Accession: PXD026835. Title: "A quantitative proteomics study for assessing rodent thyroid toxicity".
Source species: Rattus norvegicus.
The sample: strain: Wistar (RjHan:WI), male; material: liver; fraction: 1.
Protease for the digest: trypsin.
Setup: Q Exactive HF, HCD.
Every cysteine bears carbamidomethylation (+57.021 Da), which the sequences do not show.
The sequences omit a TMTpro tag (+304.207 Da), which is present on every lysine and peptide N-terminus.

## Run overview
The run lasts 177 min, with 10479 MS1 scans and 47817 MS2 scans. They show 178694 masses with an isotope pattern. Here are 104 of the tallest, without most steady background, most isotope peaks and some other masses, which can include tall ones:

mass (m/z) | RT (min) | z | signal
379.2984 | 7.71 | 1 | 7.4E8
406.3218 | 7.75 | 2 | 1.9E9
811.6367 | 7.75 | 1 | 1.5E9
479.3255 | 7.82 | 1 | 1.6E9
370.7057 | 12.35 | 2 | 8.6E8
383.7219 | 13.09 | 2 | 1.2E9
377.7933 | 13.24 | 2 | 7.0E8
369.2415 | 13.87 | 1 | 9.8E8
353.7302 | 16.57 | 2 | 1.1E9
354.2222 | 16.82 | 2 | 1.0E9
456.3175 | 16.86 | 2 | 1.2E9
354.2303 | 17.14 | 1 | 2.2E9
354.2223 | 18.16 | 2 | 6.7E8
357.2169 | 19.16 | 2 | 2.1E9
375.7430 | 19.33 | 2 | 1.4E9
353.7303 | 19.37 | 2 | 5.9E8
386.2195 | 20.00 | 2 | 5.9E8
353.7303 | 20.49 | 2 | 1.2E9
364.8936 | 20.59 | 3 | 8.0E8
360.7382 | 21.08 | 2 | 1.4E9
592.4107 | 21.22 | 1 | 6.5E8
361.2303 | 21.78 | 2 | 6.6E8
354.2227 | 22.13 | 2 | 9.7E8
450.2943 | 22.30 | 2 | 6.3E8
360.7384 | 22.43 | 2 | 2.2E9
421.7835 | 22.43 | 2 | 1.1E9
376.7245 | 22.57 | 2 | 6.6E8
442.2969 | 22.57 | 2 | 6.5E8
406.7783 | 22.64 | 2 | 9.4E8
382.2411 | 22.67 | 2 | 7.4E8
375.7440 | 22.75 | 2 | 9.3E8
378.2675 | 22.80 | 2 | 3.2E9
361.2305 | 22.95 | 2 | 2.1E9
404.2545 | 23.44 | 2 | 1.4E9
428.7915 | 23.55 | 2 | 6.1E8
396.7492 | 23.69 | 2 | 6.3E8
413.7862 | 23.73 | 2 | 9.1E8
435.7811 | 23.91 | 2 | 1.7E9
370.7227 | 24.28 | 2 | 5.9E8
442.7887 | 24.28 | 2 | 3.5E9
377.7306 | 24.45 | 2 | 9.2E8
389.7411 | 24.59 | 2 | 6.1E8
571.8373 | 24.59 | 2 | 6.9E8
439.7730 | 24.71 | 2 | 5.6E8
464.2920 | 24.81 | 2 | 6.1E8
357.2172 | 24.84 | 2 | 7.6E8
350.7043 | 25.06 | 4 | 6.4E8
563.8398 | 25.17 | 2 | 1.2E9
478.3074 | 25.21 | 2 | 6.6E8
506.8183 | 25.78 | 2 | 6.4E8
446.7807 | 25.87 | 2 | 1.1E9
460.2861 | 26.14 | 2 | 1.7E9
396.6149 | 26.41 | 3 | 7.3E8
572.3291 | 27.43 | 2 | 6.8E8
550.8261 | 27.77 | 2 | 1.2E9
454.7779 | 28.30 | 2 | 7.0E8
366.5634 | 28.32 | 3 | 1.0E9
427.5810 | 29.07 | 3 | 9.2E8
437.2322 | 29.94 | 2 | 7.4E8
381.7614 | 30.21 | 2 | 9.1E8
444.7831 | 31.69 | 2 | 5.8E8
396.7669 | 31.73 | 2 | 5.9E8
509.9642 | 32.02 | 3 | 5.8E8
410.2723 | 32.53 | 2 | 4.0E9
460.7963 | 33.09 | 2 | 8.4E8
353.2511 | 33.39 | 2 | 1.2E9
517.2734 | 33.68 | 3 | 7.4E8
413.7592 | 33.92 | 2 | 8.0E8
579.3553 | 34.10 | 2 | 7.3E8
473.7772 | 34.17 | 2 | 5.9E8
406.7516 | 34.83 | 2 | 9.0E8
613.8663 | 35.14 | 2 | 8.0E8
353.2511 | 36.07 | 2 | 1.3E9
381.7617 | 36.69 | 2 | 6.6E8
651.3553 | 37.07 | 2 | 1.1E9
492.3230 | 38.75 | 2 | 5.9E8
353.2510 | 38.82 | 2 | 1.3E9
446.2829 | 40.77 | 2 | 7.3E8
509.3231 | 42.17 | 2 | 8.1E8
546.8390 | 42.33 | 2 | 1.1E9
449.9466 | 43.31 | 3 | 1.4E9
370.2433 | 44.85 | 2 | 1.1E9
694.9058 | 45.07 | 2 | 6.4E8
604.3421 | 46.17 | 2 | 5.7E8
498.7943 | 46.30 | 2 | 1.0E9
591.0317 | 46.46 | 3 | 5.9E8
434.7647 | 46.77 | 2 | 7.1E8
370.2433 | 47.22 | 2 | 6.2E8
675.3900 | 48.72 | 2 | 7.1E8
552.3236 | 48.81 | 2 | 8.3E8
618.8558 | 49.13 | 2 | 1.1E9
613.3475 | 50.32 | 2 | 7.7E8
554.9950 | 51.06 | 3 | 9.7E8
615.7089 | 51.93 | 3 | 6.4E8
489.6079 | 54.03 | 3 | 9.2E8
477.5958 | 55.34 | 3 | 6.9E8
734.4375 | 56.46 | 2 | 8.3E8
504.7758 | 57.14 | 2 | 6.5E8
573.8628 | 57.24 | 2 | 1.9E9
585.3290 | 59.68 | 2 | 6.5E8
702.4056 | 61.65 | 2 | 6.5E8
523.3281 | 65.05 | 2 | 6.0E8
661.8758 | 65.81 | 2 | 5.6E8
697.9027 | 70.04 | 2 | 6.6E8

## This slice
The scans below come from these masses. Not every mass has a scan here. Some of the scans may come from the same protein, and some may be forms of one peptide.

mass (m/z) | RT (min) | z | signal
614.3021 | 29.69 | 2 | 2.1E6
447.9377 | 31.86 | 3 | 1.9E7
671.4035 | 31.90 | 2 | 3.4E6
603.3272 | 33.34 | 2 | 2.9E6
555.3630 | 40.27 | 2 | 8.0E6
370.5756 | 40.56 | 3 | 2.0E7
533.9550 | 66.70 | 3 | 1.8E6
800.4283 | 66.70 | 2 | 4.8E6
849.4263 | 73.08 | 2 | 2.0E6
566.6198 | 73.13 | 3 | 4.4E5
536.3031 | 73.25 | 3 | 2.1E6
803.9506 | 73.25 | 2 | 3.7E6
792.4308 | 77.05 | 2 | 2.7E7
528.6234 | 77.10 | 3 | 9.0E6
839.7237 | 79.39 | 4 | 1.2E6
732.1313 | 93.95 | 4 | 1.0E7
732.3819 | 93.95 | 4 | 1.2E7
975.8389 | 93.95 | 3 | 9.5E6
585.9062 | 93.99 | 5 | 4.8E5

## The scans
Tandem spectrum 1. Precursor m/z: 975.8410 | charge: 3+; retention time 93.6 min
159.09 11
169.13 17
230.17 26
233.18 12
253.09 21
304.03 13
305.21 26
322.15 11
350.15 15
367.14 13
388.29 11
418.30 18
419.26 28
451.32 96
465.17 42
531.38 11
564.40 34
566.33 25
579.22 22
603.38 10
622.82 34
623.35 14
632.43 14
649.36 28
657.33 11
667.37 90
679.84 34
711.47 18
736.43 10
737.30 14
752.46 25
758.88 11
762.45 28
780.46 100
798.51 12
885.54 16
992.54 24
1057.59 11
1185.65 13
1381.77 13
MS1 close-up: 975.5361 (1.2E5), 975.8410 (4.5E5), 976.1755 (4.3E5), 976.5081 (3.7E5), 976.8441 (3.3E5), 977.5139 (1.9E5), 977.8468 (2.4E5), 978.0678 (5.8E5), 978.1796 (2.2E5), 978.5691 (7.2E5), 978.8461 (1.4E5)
Peak annotations:
m/z 451.32: y1
m/z 564.40: y2
m/z 711.47: y3
m/z 798.51: y4
m/z 885.54: y5
m/z 1057.59: y7
m/z 1185.65: y9
m/z 1381.77: y11
m/z 419.26: b1
m/z 566.33: b2
m/z 667.37: b3
m/z 780.46: b4
m/z 992.54: b6
m/z 622.82: b8++
m/z 679.84: b9++
m/z 649.36: b3-H2O
m/z 762.45: b4-H2O
m/z 752.46: a4
m/z 253.09: DH internal
m/z 350.15: PDH internal
m/z 367.14: HDN internal
m/z 465.17: PDHD internal
m/z 579.22: PDHDN internal
m/z 159.09: W immonium
m/z 305.21: tag ion
Ranked matches:
  NFTIPDHDNWPVGAGDSSFIK: 99%
Protein: Peroxisomal trans-2-enoyl-CoA reductase (Pecr, Q9WVK3)

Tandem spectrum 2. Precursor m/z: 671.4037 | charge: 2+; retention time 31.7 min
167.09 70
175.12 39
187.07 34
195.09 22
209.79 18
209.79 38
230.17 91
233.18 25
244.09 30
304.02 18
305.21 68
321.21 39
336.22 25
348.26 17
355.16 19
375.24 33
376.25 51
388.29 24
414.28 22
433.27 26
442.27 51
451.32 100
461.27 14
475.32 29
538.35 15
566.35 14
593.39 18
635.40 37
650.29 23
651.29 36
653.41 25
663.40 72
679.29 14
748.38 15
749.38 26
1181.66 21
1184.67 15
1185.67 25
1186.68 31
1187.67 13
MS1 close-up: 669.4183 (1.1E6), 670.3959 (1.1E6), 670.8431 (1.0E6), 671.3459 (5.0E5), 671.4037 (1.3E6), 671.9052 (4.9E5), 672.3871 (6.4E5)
Peak annotations:
m/z 451.32: y1
m/z 538.35: y2
m/z 376.25: b1
m/z 475.32: b2
m/z 348.26: a1
m/z 305.21: tag ion
Ranked matches:
  AVTNNSK: 95%
Protein: D-aminoacyl-tRNA deacylase 2 (Dtd2, A6HBI1)

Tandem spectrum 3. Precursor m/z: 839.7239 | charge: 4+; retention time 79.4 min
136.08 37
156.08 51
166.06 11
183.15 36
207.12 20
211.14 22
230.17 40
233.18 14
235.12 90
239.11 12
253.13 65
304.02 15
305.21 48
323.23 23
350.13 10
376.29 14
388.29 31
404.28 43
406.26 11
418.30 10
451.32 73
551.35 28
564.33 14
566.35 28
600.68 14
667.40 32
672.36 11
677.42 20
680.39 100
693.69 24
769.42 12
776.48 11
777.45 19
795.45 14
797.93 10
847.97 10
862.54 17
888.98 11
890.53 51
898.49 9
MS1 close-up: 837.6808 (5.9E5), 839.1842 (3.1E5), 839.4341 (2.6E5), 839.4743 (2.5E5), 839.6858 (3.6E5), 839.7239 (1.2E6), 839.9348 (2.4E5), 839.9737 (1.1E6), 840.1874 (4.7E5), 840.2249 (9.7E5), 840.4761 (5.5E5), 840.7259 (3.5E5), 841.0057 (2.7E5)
Peak annotations:
m/z 451.32: y1
m/z 566.35: y2
m/z 667.40: y3
m/z 795.45: y4
m/z 404.28: b1
m/z 551.35: b2
m/z 680.39: b3
m/z 777.45: b4
m/z 890.53: b5
m/z 600.68: b10+++
m/z 376.29: a1
m/z 862.54: a5
m/z 183.15: PL-CO internal
m/z 207.12: PH-CO internal
m/z 211.14: PL internal
m/z 235.12: PH internal
m/z 136.08: Y immonium
m/z 305.21: tag ion
Ranked matches:
  VFEPLPHENKPLTLSSYQTDK: 99%
Protein: Cystatin-B (Cstb, P01041)

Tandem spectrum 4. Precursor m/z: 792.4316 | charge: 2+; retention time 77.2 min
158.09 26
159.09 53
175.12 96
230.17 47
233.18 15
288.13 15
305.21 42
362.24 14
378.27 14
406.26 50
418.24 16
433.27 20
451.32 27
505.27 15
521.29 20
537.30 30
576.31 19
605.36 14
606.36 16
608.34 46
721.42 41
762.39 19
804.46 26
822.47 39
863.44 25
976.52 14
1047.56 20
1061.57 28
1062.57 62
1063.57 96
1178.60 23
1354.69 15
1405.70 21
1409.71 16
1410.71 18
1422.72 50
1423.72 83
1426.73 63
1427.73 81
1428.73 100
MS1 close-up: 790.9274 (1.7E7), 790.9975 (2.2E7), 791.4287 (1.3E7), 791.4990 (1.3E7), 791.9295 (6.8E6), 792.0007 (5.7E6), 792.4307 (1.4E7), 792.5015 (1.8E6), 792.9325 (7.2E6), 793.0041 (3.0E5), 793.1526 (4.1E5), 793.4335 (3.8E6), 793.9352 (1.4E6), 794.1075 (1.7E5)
Peak annotations:
m/z 175.12: y1
m/z 418.24: y4
m/z 505.27: y5
m/z 576.31: y6
m/z 762.39: y7
m/z 863.44: y8
m/z 976.52: y9
m/z 1047.56: y10
m/z 1178.60: y11
m/z 406.26: b1
m/z 537.30: b2
m/z 608.34: b3
m/z 721.42: b4
m/z 822.47: b5
m/z 158.09: y1-NH3
m/z 804.46: b5-H2O
m/z 378.27: a1
m/z 288.13: TW internal
m/z 159.09: W immonium
m/z 305.21: tag ion
Ranked matches:
  TMALTWASSGVR: 99%
Protein: Peroxisomal trans-2-enoyl-CoA reductase (Pecr, Q9WVK3)

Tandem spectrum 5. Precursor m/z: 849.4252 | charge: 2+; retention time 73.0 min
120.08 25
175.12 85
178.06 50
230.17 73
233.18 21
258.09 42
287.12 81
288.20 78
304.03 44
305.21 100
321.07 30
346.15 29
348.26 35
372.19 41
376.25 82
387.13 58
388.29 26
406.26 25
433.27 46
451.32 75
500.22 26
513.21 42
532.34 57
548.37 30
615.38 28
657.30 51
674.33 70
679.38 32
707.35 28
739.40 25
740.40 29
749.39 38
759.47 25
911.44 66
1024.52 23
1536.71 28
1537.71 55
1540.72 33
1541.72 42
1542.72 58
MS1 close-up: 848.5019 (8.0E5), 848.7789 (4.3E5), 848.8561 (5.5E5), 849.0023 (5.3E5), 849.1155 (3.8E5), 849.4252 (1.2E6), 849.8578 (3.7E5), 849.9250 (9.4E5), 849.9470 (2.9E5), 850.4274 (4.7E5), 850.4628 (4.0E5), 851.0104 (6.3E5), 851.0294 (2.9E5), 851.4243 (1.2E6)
Peak annotations:
m/z 175.12: y1
m/z 288.20: y2
m/z 674.33: y5
m/z 376.25: b1
m/z 707.35: b4
m/z 911.44: b6
m/z 1024.52: b7
m/z 657.30: y5-NH3
m/z 348.26: a1
m/z 387.13: PCE internal
m/z 500.22: IPCE internal
m/z 120.08: F immonium
m/z 305.21: tag ion
Ranked matches:
  ACGNFGIPCELR: 99%
Protein: Bifunctional phosphoribosylaminoimidazole carboxylase/phosphoribosylaminoimidazole succinocarboxamide synthetase (Paics, P51583)

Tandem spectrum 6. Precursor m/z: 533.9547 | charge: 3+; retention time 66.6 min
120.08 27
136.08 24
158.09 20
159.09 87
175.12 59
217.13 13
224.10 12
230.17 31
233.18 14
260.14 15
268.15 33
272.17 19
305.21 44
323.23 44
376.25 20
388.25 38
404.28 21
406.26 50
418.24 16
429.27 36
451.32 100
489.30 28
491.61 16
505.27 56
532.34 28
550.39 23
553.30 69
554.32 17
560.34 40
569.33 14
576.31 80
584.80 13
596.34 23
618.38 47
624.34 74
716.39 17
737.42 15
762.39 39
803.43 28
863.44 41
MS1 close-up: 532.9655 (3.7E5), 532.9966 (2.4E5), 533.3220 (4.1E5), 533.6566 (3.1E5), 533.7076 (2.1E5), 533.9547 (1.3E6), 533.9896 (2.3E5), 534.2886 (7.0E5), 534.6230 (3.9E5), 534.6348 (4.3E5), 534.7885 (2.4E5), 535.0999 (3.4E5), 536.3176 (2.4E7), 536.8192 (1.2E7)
Compared with scan 4, the neutral mass is about 15.99 Da heavier. The peaks in common include scan 4's b1, y1, y4, y5, y6, y7 and y8. Shifted by that mass: that scan's b2 to 553.30, b3 to 624.34, b4 to 737.42.
Peak annotations:
m/z 175.12: y1
m/z 418.24: y4
m/z 505.27: y5
m/z 576.31: y6
m/z 762.39: y7
m/z 863.44: y8
m/z 406.26: b1
m/z 553.30: b2
m/z 624.34: b3
m/z 737.42: b4
m/z 158.09: y1-NH3
m/z 489.30: b2-CH4SO
m/z 560.34: b3-CH4SO
m/z 596.34: a3
m/z 159.09: W immonium
m/z 305.21: tag ion
Ranked matches:
  TM(ox)ALTWASSGVR: 99%
Protein: Peroxisomal trans-2-enoyl-CoA reductase (Pecr, Q9WVK3)

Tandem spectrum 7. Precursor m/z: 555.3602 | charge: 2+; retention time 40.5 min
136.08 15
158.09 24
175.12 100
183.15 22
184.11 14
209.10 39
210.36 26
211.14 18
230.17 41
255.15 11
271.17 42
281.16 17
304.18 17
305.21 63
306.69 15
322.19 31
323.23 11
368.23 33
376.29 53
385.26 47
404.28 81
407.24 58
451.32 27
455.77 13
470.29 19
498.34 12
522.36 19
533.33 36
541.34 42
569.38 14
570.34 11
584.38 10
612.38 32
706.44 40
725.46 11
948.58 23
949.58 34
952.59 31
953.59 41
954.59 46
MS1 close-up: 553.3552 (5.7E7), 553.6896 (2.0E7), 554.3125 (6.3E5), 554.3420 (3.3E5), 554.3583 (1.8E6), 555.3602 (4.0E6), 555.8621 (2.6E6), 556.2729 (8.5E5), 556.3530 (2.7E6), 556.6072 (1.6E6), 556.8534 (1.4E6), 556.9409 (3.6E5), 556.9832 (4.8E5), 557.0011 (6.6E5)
Peak annotations:
m/z 175.12: y1
m/z 385.26: y3
m/z 498.34: y4
m/z 569.38: y5
m/z 706.44: y6
m/z 404.28: b1
m/z 541.34: b2
m/z 612.38: b3
m/z 725.46: b4
m/z 158.09: y1-NH3
m/z 271.17: y2-NH3
m/z 368.23: y3-NH3
m/z 376.29: a1
m/z 584.38: a3
m/z 183.15: IP-CO internal
m/z 209.10: HA internal
m/z 211.14: IP internal
m/z 322.19: HAI internal
m/z 305.21: tag ion
Ranked matches:
  VHAIPLR: 99%
Protein: Guanine nucleotide-binding protein G(I)/G(S)/G(T) subunit beta-2 (Gnb2, P54313) (or a close relative)

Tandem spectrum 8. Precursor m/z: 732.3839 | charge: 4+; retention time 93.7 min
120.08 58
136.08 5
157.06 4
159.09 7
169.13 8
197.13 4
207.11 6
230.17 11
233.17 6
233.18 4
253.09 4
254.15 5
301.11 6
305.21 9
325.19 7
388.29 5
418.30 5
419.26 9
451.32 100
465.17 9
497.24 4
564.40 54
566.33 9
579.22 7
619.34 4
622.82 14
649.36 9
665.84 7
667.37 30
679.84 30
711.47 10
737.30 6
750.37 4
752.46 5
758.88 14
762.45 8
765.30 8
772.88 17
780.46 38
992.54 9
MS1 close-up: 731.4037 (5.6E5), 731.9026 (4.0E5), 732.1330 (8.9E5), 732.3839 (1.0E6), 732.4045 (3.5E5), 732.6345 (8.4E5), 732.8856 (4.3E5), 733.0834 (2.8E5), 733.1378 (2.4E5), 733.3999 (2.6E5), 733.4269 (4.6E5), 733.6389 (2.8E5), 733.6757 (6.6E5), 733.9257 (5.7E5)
Peak annotations:
m/z 451.32: y1
m/z 564.40: y2
m/z 711.47: y3
m/z 419.26: b1
m/z 566.33: b2
m/z 667.37: b3
m/z 780.46: b4
m/z 992.54: b6
m/z 622.82: b8++
m/z 679.84: b9++
m/z 772.88: b10++
m/z 649.36: b3-H2O
m/z 762.45: b4-H2O
m/z 752.46: a4
m/z 169.13: PV-CO internal
m/z 197.13: PV internal
m/z 253.09: DH internal
m/z 254.15: PVG internal
m/z 301.11: GAGD internal
m/z 325.19: PVGA internal
m/z 465.17: PDHD internal
m/z 497.24: PVGAGD internal
m/z 579.22: PDHDN internal
m/z 765.30: PDHDNW internal
m/z 120.08: F immonium
m/z 159.09: W immonium
m/z 305.21: tag ion
Ranked matches:
  NFTIPDHDNWPVGAGDSSFIK isolated at M+1: 99%
Protein: Peroxisomal trans-2-enoyl-CoA reductase (Pecr, Q9WVK3)

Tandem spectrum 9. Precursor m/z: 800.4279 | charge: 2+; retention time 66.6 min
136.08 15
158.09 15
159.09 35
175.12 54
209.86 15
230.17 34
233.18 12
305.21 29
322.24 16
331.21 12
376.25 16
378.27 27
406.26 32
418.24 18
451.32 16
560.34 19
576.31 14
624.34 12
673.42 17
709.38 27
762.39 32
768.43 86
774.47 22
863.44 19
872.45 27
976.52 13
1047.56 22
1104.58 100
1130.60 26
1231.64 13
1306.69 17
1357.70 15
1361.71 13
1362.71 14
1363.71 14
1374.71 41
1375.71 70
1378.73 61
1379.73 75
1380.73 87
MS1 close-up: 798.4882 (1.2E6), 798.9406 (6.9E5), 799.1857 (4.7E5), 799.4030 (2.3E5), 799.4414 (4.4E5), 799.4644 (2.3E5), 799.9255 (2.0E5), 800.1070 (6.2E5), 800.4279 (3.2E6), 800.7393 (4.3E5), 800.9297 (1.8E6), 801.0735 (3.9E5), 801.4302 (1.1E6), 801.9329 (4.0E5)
The same neutral mass as scan 6, in a different charge state and at about the same time. Recurring here: scan 6's b1, b3, y1, y4, y6, y7 and y8.
Peak annotations:
m/z 175.12: y1
m/z 331.21: y3
m/z 418.24: y4
m/z 576.31: y6
m/z 762.39: y7
m/z 863.44: y8
m/z 976.52: y9
m/z 1047.56: y10
m/z 406.26: b1
m/z 624.34: b3
m/z 158.09: y1-NH3
m/z 1130.60: y11-CH4SO
m/z 560.34: b3-CH4SO
m/z 673.42: b4-CH4SO
m/z 774.47: b5-CH4SO
m/z 378.27: a1
m/z 768.43: parent-CH4SO++
m/z 159.09: W immonium
m/z 305.21: tag ion
Ranked matches:
  TM(ox)ALTWASSGVR: 99%
Protein: Peroxisomal trans-2-enoyl-CoA reductase (Pecr, Q9WVK3)

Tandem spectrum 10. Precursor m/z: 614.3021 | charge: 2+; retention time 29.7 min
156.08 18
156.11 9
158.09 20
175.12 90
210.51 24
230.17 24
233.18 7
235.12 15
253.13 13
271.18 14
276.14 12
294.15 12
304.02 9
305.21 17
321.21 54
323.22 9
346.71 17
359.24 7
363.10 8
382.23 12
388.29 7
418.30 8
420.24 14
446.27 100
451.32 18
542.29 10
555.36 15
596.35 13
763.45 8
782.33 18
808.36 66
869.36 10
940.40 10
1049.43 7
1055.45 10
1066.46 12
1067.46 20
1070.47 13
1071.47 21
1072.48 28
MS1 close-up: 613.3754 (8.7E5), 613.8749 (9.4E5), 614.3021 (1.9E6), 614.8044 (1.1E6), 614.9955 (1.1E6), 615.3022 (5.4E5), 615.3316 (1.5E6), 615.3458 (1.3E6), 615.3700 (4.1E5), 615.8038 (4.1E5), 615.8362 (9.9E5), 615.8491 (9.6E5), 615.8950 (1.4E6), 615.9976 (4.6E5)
Peak annotations:
m/z 175.12: y1
m/z 359.24: y3
m/z 446.27: y4
m/z 808.36: y7
m/z 420.24: b1
m/z 782.33: b4
m/z 869.36: b5
m/z 940.40: b6
m/z 158.09: y1-NH3
m/z 271.18: y2-NH3
m/z 363.10: SCD internal
m/z 305.21: tag ion
Ranked matches:
  DSCDSALR: 99%
Protein: F-actin-capping protein subunit alpha-1 (Capza1, B2GUZ5)

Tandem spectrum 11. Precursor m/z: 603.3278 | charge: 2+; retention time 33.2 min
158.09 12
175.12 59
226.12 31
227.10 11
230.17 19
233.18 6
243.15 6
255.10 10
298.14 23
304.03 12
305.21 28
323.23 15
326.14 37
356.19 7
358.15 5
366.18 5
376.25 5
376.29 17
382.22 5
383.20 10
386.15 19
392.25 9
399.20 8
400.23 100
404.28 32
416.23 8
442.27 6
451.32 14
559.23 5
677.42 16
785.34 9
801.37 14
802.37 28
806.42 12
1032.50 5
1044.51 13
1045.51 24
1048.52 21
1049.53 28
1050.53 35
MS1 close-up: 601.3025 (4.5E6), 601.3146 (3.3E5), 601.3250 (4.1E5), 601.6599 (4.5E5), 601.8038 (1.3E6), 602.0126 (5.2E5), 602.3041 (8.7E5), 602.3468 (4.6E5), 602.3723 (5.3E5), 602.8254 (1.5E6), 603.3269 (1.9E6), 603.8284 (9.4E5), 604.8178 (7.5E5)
Peak annotations:
m/z 175.12: y1
m/z 400.23: y3
m/z 392.25: b1
m/z 806.42: b5
m/z 158.09: y1-NH3
m/z 382.22: y3-H2O
m/z 383.20: y3-NH3
m/z 399.20: y7-NH3++
m/z 305.21: tag ion
Ranked matches:
  SLGEDPQR: 90%
Protein: GTP cyclohydrolase 1 (Gch1, P22288)

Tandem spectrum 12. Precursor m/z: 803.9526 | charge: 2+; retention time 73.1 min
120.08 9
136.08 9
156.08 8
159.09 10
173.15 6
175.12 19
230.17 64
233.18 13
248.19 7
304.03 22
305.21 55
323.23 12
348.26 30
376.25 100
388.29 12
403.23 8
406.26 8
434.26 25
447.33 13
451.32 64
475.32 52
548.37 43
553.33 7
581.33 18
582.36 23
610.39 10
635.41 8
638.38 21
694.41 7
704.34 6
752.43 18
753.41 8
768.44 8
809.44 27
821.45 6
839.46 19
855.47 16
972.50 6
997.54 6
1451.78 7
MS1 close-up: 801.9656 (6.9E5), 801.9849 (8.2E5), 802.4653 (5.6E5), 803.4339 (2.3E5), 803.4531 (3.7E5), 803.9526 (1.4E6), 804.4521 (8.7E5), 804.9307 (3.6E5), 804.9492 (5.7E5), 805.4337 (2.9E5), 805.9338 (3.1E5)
Peak annotations:
m/z 451.32: y1
m/z 582.36: y2
m/z 768.44: y3
m/z 855.47: y4
m/z 376.25: b1
m/z 475.32: b2
m/z 638.38: b3
m/z 752.43: b4
m/z 839.46: b5
m/z 821.45: b5-H2O
m/z 348.26: a1
m/z 447.33: a2
m/z 610.39: a3
m/z 136.08: Y immonium
m/z 159.09: W immonium
m/z 305.21: tag ion
Ranked matches:
  AVYNSWMK: 99%
Protein: Peroxisomal trans-2-enoyl-CoA reductase (Pecr, Q9WVK3)

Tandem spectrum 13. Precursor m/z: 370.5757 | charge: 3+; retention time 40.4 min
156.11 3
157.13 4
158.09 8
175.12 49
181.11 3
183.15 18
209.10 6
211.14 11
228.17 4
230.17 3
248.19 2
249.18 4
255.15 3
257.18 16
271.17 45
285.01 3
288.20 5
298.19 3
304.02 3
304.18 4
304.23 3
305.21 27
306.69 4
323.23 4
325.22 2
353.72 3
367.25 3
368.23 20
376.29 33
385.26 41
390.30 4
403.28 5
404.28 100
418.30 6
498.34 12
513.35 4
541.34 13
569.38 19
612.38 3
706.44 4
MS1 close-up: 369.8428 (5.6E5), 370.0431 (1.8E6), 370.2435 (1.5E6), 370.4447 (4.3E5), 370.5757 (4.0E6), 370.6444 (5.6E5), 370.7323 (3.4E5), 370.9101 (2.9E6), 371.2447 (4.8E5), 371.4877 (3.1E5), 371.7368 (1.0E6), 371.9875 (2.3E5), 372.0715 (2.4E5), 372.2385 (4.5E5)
The same neutral mass as scan 7, in a different charge state and at about the same time. The peaks in common include that scan's b1, b2, b3, y1, y3, y4, y5 and y6.
Peak annotations:
m/z 175.12: y1
m/z 288.20: y2
m/z 385.26: y3
m/z 498.34: y4
m/z 569.38: y5
m/z 706.44: y6
m/z 353.72: y6++
m/z 404.28: b1
m/z 541.34: b2
m/z 271.17: b2++
m/z 612.38: b3
m/z 306.69: b3++
m/z 158.09: y1-NH3
m/z 367.25: y3-H2O
m/z 368.23: y3-NH3
m/z 376.29: a1
m/z 513.35: a2
m/z 181.11: HA-CO internal
m/z 183.15: IP-CO internal
m/z 209.10: HA internal
m/z 211.14: IP internal
m/z 305.21: tag ion
Ranked matches:
  VHAIPLR: 99%
Protein: Guanine nucleotide-binding protein G(I)/G(S)/G(T) subunit beta-2 (Gnb2, P54313) (or a close relative)

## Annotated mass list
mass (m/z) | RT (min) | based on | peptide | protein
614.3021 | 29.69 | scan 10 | DSCDSALR | Capza1
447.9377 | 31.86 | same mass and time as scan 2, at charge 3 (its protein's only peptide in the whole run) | AVTNNSK | Dtd2 (rests on one peptide)
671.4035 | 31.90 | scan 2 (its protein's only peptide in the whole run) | AVTNNSK | Dtd2 (rests on one peptide)
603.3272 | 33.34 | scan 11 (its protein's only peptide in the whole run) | SLGEDPQR | Gch1 (rests on one peptide)
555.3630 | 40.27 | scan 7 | VHAIPLR | Gnb2 (or a close relative)
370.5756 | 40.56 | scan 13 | VHAIPLR | Gnb2 (or a close relative)
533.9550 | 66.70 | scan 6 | TM(ox)ALTWASSGVR | Pecr
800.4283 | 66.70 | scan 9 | TM(ox)ALTWASSGVR | Pecr
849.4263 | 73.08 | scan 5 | ACGNFGIPCELR | Paics
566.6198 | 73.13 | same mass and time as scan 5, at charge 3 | ACGNFGIPCELR | Paics
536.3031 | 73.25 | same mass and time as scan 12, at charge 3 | AVYNSWMK | Pecr
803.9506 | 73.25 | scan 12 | AVYNSWMK | Pecr
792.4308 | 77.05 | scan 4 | TMALTWASSGVR | Pecr
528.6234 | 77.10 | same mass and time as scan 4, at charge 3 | TMALTWASSGVR | Pecr
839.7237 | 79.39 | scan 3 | VFEPLPHENKPLTLSSYQTDK | Cstb
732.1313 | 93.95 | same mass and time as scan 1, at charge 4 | NFTIPDHDNWPVGAGDSSFIK | Pecr
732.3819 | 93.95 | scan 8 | NFTIPDHDNWPVGAGDSSFIK isolated at M+1 | Pecr
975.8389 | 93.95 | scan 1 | NFTIPDHDNWPVGAGDSSFIK | Pecr
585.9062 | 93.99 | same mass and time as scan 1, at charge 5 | NFTIPDHDNWPVGAGDSSFIK | Pecr

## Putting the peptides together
- Scans 1, 4, 6, 8, 9 and 12: 3 peptides of Peroxisomal trans-2-enoyl-CoA reductase (Pecr, Q9WVK3). These scans cover residues 141-148, 184-195 and 271-291 of its 303 residues.